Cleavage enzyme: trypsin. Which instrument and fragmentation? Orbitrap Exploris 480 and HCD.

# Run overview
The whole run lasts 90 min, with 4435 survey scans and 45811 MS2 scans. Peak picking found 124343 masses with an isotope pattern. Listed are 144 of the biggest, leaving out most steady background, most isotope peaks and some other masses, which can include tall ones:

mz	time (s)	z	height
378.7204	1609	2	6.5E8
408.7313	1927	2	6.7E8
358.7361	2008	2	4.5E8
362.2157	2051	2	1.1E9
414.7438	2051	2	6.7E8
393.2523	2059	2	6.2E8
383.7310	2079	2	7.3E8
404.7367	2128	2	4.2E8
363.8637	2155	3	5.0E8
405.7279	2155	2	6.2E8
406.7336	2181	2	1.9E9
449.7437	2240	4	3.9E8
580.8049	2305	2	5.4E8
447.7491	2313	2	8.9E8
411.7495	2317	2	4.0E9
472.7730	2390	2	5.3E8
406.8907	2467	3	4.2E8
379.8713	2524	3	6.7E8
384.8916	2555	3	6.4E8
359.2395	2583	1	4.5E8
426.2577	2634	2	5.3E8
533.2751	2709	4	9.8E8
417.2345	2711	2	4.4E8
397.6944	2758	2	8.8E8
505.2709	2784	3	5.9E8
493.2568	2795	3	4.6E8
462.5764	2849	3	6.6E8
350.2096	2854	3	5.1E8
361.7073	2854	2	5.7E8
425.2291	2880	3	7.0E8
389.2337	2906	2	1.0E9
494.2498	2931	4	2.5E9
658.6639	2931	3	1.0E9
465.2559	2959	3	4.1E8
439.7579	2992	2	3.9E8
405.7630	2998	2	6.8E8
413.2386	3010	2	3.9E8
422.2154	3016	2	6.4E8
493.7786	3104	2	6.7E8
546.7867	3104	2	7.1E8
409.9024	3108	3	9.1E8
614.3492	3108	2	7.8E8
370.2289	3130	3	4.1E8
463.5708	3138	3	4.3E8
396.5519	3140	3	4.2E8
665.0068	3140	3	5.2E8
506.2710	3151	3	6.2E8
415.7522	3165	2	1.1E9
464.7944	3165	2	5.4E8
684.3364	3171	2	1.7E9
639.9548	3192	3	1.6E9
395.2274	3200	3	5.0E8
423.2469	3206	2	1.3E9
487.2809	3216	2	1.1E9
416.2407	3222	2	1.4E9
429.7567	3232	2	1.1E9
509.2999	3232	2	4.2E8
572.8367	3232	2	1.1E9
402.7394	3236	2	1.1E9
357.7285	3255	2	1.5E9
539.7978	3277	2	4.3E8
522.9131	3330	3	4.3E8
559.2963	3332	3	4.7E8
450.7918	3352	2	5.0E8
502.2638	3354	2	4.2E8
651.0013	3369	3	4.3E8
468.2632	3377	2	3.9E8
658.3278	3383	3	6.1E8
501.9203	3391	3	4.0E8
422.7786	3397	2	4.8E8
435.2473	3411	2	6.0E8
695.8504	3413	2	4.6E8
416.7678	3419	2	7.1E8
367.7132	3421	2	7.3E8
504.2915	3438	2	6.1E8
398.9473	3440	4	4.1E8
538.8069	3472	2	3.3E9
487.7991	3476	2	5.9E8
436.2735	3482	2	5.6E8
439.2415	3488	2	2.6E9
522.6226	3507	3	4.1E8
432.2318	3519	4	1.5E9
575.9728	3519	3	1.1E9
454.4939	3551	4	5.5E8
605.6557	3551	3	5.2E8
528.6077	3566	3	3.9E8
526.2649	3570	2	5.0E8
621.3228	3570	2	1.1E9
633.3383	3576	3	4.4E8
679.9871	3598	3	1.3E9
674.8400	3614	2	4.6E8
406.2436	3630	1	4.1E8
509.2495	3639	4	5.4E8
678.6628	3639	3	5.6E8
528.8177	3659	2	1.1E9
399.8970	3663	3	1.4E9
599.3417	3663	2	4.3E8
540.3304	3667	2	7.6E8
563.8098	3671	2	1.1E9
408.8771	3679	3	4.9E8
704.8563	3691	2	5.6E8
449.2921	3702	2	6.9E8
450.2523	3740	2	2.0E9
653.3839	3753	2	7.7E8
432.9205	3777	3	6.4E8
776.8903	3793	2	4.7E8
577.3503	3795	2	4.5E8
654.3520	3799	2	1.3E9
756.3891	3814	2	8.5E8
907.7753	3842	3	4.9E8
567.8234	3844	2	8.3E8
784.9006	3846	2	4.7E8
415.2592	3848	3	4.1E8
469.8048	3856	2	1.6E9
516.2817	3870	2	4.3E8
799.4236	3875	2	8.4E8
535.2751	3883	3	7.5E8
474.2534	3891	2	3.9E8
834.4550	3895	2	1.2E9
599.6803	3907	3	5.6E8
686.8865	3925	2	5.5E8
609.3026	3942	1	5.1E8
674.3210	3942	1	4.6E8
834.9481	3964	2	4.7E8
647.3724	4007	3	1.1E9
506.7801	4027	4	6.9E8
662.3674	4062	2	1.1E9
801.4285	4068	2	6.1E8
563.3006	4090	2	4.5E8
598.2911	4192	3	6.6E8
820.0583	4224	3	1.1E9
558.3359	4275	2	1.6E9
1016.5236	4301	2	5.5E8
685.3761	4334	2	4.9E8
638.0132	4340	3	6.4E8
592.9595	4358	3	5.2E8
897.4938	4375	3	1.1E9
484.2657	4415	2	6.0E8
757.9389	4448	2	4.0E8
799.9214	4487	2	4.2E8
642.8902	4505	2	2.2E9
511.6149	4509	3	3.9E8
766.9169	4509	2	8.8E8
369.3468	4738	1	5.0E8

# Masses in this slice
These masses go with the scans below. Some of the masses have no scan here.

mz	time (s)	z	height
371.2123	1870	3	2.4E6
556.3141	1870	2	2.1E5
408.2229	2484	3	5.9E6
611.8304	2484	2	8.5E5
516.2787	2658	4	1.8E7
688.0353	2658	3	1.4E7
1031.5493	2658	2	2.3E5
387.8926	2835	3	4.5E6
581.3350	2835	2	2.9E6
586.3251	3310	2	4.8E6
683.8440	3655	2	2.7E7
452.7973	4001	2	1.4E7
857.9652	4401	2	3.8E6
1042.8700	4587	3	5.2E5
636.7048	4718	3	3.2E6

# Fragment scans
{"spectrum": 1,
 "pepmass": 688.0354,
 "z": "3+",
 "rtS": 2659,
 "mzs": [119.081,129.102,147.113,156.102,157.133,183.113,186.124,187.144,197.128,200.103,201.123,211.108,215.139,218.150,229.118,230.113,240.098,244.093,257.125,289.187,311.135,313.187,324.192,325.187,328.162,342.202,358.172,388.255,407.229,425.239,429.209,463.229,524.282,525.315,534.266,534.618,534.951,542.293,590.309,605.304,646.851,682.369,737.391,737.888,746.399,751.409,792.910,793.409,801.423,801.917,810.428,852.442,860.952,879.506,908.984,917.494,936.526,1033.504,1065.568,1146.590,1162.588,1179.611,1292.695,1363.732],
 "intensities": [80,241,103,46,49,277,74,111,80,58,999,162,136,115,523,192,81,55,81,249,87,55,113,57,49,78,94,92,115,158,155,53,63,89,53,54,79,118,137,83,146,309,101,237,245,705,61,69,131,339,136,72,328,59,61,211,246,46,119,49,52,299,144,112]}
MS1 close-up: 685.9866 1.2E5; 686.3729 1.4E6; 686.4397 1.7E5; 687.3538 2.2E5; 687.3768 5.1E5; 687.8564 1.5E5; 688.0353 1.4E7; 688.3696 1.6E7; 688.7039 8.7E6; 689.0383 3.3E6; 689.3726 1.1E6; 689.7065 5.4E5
Putative peptide: EVLTQQAINEGKPEHVAAK [0.99]
Peak labels: 129.102 [y1-H2O], 147.113 [y1], 186.124 [int GK], 187.144 [int LT-CO], 197.128 [int LT-H2O], 200.103 [int QA], 201.123 [a2], 211.108 [b2-H2O], 215.139 [int LT], 218.150 [y2], 229.118 [b2], 230.113 [int TQ], 244.093 [int NE], 257.125 [int QQ], 289.187 [y3], 313.187 [int QAI], 324.192 [b3-H2O], 328.162 [int QQA], 342.202 [b3], 358.172 [int TQQ], 388.255 [y4], 425.239 [b4-H2O], 429.209 [int TQQA], 463.229 [int PEHV], 524.282 [y10-H2O²⁺], 525.315 [y5], 534.266 [int PEHVA], 590.309 [y11²⁺], 605.304 [int PEHVAA], 646.851 [y12²⁺], 682.369 [y13²⁺], 737.391 [y14-H2O²⁺], 737.888 [y14-NH3²⁺], 746.399 [y14²⁺], 751.409 [y7], 801.423 [y15-H2O²⁺], 801.917 [y15-NH3²⁺], 810.428 [y15²⁺], 852.442 [y16-NH3²⁺], 860.952 [y16²⁺], 879.506 [y8], 908.984 [y17-NH3²⁺], 917.494 [y17²⁺], 936.526 [y9], 1065.568 [y10], 1162.588 [y11-NH3], 1179.611 [y11], 1292.695 [y12], 1363.732 [y13]

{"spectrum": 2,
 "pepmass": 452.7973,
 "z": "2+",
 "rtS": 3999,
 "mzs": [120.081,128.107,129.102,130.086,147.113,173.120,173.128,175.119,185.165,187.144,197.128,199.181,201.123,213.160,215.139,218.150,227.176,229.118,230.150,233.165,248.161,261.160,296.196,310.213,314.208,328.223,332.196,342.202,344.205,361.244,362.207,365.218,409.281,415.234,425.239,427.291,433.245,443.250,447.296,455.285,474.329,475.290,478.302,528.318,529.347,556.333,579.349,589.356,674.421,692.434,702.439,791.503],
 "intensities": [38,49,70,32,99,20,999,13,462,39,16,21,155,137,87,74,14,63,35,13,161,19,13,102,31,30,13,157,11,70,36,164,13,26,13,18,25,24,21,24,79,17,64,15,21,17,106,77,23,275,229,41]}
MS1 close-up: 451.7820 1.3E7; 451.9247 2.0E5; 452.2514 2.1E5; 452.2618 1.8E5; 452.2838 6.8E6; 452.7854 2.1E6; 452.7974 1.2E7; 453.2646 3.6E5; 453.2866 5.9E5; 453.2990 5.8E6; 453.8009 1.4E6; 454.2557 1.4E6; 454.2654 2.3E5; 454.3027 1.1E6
Putative peptide: LVLTIFAK [0.99]
Peak labels: 120.081 [imm(F)], 129.102 [y1-H2O], 130.086 [y1-NH3], 147.113 [y1], 185.165 [a2], 201.123 [y2-NH3], 213.160 [b2], 218.150 [y2], 296.196 [int VLT-H2O], 310.213 [int LTI-H2O], 314.208 [int VLT], 328.223 [int LTI], 332.196 [int IFA], 362.207 [int TIF], 365.218 [y3], 409.281 [b4-H2O], 427.291 [b4], 433.245 [int TIFA], 475.290 [int LTIF], 478.302 [y4], 579.349 [y5], 674.421 [y6-H2O], 692.434 [y6], 791.503 [y7]

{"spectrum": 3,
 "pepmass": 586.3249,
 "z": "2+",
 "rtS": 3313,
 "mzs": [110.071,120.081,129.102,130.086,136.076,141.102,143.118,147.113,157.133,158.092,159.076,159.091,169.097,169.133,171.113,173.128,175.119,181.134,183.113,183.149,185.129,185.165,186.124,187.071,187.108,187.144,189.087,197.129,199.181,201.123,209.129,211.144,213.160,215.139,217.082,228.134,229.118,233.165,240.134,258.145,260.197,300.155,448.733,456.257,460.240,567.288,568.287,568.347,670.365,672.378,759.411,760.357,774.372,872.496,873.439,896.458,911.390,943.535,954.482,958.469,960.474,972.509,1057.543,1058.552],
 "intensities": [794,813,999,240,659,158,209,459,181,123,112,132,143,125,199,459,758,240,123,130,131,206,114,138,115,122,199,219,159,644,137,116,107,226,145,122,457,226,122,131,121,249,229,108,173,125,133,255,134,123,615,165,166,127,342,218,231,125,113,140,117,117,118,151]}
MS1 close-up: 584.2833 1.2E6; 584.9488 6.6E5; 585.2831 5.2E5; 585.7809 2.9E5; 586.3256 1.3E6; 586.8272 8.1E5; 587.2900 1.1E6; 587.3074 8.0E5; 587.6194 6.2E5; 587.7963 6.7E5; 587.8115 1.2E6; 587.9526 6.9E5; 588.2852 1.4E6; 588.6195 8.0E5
Putative peptide: LDAISNALQAR [0.99]
Peak labels: 158.092 [y1-NH3], 175.119 [y1], 201.123 [a2], 229.118 [b2], 300.155 [b3], 672.378 [y6], 759.411 [y7], 872.496 [y8], 943.535 [y9], 1058.552 [y10]

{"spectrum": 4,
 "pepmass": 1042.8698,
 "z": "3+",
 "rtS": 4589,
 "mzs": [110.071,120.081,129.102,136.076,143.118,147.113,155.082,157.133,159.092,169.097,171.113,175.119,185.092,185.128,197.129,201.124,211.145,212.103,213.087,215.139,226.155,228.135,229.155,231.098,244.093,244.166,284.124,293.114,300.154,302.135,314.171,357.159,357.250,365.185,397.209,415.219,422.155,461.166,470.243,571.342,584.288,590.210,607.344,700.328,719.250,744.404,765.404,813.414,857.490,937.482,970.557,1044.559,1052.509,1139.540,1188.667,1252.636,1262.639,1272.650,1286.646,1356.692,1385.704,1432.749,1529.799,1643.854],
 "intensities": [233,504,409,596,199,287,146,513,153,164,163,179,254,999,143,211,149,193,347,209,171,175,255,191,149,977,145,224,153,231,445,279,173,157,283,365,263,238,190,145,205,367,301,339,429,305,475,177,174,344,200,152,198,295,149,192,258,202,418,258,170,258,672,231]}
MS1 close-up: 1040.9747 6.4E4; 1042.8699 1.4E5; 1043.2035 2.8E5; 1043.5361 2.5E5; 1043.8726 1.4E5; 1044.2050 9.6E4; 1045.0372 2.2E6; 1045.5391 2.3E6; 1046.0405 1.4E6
Putative peptide: LAETPAGMLNSVGLENPGLEEFLHSYLPK [0.99]
Peak labels: 110.071 [imm(H)], 120.081 [imm(F)], 129.102 [y1-H2O], 136.076 [imm(Y)], 143.118 [int GL-CO], 147.113 [y1], 155.082 [int PG], 157.133 [a2], 169.097 [int PA], 171.113 [int GL], 185.128 [b2], 211.145 [int LP], 212.103 [int NP], 213.087 [int ET-H2O], 226.155 [y2-H2O], 228.135 [int LN], 231.098 [int ET], 244.093 [int EN], 244.166 [y2], 284.124 [int AET-H2O], 300.154 [int GLE], 302.135 [int AET], 314.171 [b3], 357.159 [int PAGM], 357.250 [y3], 397.209 [b4-H2O], 415.219 [b4], 470.243 [int PAGML], 584.288 [int PAGMLN], 607.344 [y5], 744.404 [y6], 765.404 [y13²⁺], 813.414 [y14-H2O²⁺], 857.490 [y7], 1262.639 [y10], 1272.650 [y23²⁺], 1356.692 [y25²⁺], 1432.749 [y12], 1529.799 [y13], 1643.854 [y14]

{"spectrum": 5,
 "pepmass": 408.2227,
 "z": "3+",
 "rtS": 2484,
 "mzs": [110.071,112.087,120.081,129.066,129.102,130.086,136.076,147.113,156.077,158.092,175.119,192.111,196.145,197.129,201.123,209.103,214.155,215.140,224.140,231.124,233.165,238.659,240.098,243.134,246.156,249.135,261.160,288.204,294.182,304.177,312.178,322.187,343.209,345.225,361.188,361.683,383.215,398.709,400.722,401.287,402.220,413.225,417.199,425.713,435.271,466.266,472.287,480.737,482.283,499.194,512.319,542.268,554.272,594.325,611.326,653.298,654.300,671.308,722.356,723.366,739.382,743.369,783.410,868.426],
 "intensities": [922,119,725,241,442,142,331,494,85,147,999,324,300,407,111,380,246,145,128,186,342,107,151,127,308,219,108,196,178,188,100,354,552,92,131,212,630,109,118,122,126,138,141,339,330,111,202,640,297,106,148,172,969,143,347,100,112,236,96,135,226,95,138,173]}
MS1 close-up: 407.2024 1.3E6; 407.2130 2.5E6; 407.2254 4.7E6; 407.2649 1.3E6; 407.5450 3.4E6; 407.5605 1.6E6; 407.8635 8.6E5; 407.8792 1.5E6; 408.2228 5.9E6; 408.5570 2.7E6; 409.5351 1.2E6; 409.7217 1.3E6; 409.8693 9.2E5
Putative peptide: QIIEQEVHAR [0.99]
Peak labels: 110.071 [imm(H)], 112.087 [imm(R-NH3)], 158.092 [y1-NH3], 175.119 [y1], 192.111 [y3²⁺], 214.155 [a2], 224.140 [b2-H2O], 246.156 [y2], 361.188 [y6-H2O²⁺], 361.683 [y6-NH3²⁺], 383.215 [y3], 402.220 [precursor-H2O³⁺], 425.713 [y7-H2O²⁺], 466.266 [b4-H2O], 482.283 [y4], 594.325 [b5-H2O], 611.326 [y5], 722.356 [y6-NH3], 723.366 [b6-H2O], 739.382 [y6], 868.426 [y7]
Another precursor seems to contribute: HALIIEETHR (3+), giving 209.103 [b2], 312.178 [y2], 322.187 [b3], 413.225 [y3], 435.271 [b4], 542.268 [y4], 671.308 [y5]

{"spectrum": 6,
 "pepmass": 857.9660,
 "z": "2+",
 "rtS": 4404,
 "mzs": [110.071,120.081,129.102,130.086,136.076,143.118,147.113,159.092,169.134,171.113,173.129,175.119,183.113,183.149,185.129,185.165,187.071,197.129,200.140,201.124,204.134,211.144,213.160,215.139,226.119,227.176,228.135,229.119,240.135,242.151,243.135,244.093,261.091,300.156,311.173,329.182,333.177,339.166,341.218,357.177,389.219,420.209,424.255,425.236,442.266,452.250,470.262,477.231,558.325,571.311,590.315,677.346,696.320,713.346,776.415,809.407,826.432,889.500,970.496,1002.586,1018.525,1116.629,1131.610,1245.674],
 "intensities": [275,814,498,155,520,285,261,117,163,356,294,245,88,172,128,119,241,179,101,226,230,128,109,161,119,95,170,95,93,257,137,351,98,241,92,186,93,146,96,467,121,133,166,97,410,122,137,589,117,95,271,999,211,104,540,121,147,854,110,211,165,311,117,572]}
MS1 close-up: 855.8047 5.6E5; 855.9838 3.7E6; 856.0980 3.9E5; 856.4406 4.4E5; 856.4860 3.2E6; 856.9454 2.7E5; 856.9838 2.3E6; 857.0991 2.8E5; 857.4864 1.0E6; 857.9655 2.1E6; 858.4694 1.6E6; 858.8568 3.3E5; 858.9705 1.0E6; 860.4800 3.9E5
Putative peptide: LGEGIENILVSIGSEGK [0.99]
Peak labels: 129.102 [y1-H2O], 130.086 [y1-NH3], 143.118 [a2], 147.113 [y1], 171.113 [b2], 173.129 [int SI-CO], 183.113 [int SI-H2O], 185.165 [int LV-CO], 187.071 [int GE], 200.140 [int NI-CO], 201.124 [int SI], 204.134 [y2], 213.160 [int LV], 215.139 [int IE-CO], 227.176 [int IL], 228.135 [int NI], 243.135 [int IE], 244.093 [int EN], 300.156 [b3], 329.182 [a4], 333.177 [y3], 339.166 [b4-H2O], 341.218 [int NIL], 357.177 [b4], 420.209 [y4], 442.266 [a5], 452.250 [b5-H2O], 470.262 [b5], 477.231 [y5], 590.315 [y6], 677.346 [y7], 696.320 [b7-NH3], 713.346 [b7], 776.415 [y8], 809.407 [b8-NH3], 826.432 [b8], 889.500 [y9], 1002.586 [y10], 1116.629 [y11], 1245.674 [y12]

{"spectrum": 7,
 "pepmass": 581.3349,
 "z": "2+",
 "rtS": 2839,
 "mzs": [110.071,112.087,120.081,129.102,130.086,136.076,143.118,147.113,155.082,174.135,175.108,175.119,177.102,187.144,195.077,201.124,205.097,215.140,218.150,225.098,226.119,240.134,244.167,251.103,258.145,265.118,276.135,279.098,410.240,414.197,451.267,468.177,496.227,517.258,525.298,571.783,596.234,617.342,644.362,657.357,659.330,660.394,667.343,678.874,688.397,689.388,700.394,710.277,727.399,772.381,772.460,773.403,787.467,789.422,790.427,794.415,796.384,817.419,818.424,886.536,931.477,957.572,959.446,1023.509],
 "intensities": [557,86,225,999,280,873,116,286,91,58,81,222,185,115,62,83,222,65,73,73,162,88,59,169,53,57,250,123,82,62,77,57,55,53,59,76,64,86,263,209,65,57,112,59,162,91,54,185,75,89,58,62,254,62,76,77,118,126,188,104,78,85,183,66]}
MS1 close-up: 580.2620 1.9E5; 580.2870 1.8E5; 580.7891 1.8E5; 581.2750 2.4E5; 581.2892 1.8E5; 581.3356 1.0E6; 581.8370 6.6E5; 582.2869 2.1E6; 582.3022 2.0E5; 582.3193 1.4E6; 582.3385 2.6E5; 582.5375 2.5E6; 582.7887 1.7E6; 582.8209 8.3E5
Putative peptide: GFAVVANEVKK [0.99]
Peak labels: 120.081 [imm(F)], 129.102 [y1-H2O], 130.086 [y1-NH3], 147.113 [y1], 177.102 [a2], 205.097 [b2], 276.135 [b3], 414.197 [int VANE], 688.397 [y6], 787.467 [y7], 886.536 [y8], 957.572 [y9]

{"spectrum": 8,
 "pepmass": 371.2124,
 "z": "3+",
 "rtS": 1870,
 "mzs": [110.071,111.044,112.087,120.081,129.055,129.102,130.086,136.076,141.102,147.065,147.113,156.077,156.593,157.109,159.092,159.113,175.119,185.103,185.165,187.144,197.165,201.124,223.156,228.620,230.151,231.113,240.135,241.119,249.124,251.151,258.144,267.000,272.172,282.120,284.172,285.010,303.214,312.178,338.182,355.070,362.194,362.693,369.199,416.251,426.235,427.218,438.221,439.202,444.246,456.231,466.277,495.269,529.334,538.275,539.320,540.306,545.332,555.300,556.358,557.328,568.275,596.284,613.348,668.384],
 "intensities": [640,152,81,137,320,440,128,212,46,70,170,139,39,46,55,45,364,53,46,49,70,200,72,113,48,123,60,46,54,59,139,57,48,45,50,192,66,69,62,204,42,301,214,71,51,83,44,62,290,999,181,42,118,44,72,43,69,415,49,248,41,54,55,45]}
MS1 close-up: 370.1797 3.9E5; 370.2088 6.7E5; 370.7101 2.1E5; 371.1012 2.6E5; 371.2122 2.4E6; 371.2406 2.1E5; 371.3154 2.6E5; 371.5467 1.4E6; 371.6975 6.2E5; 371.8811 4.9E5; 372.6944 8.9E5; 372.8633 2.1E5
Putative peptide: KESVIVSGHR [0.99]
Peak labels: 110.071 [imm(H)], 112.087 [imm(R-NH3)], 156.593 [y2²⁺], 157.109 [y1-H2O], 175.119 [y1], 185.103 [y3²⁺], 228.620 [y4²⁺], 230.151 [a2], 240.135 [b2-H2O], 241.119 [b2-NH3], 258.144 [b2], 282.120 [int SGH], 312.178 [y2], 369.199 [y3], 416.251 [a4], 426.235 [b4-H2O], 427.218 [b4-NH3], 438.221 [y4-H2O], 439.202 [y4-NH3], 444.246 [b4], 456.231 [y4], 529.334 [a5], 538.275 [y5-NH3], 539.320 [b5-H2O], 540.306 [b5-NH3], 555.300 [y5], 557.328 [b5], 668.384 [y6]

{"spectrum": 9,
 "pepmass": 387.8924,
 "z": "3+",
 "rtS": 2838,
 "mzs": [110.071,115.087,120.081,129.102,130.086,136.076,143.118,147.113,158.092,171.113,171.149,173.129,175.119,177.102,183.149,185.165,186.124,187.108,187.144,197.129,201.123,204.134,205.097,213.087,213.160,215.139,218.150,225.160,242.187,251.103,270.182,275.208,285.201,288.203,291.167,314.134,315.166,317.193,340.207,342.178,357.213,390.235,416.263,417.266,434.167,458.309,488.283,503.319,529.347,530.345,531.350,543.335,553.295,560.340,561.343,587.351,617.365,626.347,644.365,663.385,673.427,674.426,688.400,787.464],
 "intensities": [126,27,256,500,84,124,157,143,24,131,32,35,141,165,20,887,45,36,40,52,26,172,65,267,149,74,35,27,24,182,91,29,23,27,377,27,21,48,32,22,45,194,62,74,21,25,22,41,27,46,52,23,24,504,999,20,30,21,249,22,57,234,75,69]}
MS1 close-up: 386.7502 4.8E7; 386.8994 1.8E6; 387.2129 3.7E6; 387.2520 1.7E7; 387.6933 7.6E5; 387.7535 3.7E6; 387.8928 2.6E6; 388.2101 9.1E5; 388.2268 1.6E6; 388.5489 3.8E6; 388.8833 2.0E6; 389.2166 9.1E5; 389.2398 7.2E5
The same neutral mass as scan 7, in a different charge state and at about the same time. Shared peaks include that scan's b2, y1, y6 and y7.
Putative peptide: GFAVVANEVKK [0.90]
Peak labels: 120.081 [imm(F)], 129.102 [y1-H2O], 130.086 [y1-NH3], 147.113 [y1], 177.102 [a2], 205.097 [b2], 275.208 [y2], 503.319 [y4], 617.365 [y5], 688.400 [y6], 787.464 [y7]

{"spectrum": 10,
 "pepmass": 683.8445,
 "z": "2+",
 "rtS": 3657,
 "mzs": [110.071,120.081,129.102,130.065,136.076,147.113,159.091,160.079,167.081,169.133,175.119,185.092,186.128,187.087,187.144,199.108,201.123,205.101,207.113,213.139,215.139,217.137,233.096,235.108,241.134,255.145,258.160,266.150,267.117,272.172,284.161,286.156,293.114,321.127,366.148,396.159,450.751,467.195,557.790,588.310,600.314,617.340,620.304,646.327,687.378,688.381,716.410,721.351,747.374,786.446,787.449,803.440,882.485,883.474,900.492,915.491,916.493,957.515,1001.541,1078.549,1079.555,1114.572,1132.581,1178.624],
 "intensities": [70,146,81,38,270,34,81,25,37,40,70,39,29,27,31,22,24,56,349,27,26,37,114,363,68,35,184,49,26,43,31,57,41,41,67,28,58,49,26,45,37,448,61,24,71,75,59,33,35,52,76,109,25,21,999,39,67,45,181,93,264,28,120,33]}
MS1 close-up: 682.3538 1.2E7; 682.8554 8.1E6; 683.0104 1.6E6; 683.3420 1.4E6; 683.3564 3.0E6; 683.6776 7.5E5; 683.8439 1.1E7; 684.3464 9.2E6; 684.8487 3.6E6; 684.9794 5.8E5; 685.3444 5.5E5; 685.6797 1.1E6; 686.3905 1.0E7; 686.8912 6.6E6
Putative peptide: AYMTPSVPTFPR [0.99]
Peak labels: 120.081 [imm(F)], 136.076 [imm(Y)], 167.081 [int PS-H2O], 175.119 [y1], 185.092 [int PS], 199.108 [int TP], 205.101 [int MT-CO], 207.113 [a2], 233.096 [int MT], 235.108 [b2], 255.145 [y2-NH3], 266.150 [int PSV-H2O], 272.172 [y2], 284.161 [int PSV], 366.148 [b3], 396.159 [int YMT], 450.751 [y8²⁺], 467.195 [b4], 557.790 [y10-H2O²⁺], 600.314 [y5-NH3], 617.340 [y5], 716.410 [y6], 803.440 [y7], 882.485 [y8-H2O], 883.474 [y8-NH3], 900.492 [y8], 1001.541 [y9], 1114.572 [y10-H2O], 1132.581 [y10]
Another precursor seems to contribute: WVYEVVAENVR (2+), giving 286.156 [b2], 588.310 [y5], 687.378 [y6], 786.446 [y7], 915.491 [y8], 1078.549 [y9]

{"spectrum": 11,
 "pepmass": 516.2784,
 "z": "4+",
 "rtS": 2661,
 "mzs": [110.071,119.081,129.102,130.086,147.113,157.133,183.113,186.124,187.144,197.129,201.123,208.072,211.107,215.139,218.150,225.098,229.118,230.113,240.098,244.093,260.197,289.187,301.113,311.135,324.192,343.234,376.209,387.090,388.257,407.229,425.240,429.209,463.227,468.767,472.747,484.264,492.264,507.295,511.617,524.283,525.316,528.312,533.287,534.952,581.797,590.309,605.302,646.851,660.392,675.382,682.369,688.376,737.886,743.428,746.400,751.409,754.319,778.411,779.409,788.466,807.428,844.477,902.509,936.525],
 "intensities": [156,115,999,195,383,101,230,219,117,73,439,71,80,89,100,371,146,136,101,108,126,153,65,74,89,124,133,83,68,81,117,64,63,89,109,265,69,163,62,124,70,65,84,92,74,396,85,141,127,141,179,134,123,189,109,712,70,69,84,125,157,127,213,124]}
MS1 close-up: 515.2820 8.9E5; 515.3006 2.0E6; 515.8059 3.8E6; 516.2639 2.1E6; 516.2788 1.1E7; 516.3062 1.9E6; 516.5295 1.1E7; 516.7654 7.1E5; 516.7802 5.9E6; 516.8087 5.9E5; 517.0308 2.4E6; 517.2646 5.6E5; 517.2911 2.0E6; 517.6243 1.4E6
Same neutral mass as scan 1, in a different charge state and at about the same time. The peaks in common include scan 1's y4, y5, y7, y9, y11²⁺, y12²⁺, y13²⁺ and y14²⁺.
Putative peptide: EVLTQQAINEGKPEHVAAK [0.99]
Peak labels: 110.071 [imm(H)], 129.102 [y1-H2O], 130.086 [y1-NH3], 147.113 [y1], 186.124 [int GK], 187.144 [int LT-CO], 197.129 [int LT-H2O], 201.123 [a2], 211.107 [b2-H2O], 215.139 [int LT], 218.150 [y2], 229.118 [b2], 230.113 [int TQ], 244.093 [int NE], 289.187 [y3], 301.113 [int NEG], 324.192 [b3-H2O], 376.209 [y7²⁺], 388.257 [y4], 425.240 [b4-H2O], 429.209 [int TQQA], 463.227 [int PEHV], 468.767 [y9²⁺], 524.283 [y10-H2O²⁺], 525.316 [y5], 533.287 [y10²⁺], 581.797 [y11-NH3²⁺], 590.309 [y11²⁺], 605.302 [int PEHVAA], 646.851 [y12²⁺], 682.369 [y13²⁺], 737.886 [y14-NH3²⁺], 746.400 [y14²⁺], 751.409 [y7], 936.525 [y9]
Another precursor seems to contribute: KNIFGQPVK (2+), giving 343.234 [y3], 528.312 [y5], 675.382 [y6], 688.376 [b6], 788.466 [y7], 902.509 [y8]

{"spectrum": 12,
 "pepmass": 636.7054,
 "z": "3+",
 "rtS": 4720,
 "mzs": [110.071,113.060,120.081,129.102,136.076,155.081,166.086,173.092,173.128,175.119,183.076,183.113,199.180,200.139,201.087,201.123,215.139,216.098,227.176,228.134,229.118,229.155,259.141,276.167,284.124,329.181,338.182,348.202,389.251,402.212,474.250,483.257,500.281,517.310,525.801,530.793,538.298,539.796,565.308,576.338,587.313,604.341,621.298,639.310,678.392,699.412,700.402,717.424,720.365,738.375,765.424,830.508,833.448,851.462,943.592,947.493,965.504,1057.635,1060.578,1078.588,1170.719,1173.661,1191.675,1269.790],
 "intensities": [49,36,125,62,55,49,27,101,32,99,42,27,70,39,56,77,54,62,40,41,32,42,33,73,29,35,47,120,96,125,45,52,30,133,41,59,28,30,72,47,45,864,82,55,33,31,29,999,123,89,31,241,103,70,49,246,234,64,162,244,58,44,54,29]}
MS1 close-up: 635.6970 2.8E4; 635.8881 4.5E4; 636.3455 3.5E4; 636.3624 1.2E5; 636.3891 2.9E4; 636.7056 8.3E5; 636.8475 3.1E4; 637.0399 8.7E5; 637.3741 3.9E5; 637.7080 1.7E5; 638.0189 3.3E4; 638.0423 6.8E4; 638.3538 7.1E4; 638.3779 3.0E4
Putative peptide: EATVTHVLNLLISQLTR [0.99]
Peak labels: 110.071 [imm(H)], 173.092 [a2], 173.128 [int TV-CO], 175.119 [y1], 183.076 [b2-H2O], 183.113 [int TV-H2O], 199.180 [int LL-CO], 200.139 [int LN-CO], 201.087 [b2], 201.123 [int TV], 215.139 [int LT], 216.098 [int SQ], 227.176 [int LL], 228.134 [int LN], 259.141 [y2-NH3], 276.167 [y2], 284.124 [b3-H2O], 329.181 [int ISQ], 338.182 [int VTH], 389.251 [y3], 474.250 [b9-H2O²⁺], 483.257 [b9²⁺], 500.281 [y4-NH3], 517.310 [y4], 530.793 [b10-H2O²⁺], 539.796 [b10²⁺], 587.313 [y5-NH3], 604.341 [y5], 621.298 [b6-H2O], 639.310 [b6], 699.412 [y6-H2O], 700.402 [y6-NH3], 717.424 [y6], 720.365 [b7-H2O], 738.375 [b7], 830.508 [y7], 833.448 [b8-H2O], 851.462 [b8], 943.592 [y8], 947.493 [b9-H2O], 965.504 [b9], 1057.635 [y9], 1060.578 [b10-H2O], 1078.588 [b10], 1170.719 [y10], 1173.661 [b11-H2O], 1191.675 [b11], 1269.790 [y11]

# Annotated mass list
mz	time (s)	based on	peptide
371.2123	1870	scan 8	KESVIVSGHR
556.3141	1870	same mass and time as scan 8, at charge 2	KESVIVSGHR
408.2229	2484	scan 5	QIIEQEVHAR
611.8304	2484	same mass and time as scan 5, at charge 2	QIIEQEVHAR
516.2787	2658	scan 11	EVLTQQAINEGKPEHVAAK
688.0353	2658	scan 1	EVLTQQAINEGKPEHVAAK
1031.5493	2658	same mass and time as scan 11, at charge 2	EVLTQQAINEGKPEHVAAK
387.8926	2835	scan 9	GFAVVANEVKK
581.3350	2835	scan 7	GFAVVANEVKK
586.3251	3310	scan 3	LDAISNALQAR
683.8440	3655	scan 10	AYMTPSVPTFPR
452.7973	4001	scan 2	LVLTIFAK
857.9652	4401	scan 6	LGEGIENILVSIGSEGK
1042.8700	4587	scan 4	LAETPAGMLNSVGLENPGLEEFLHSYLPK
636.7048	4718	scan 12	EATVTHVLNLLISQLTR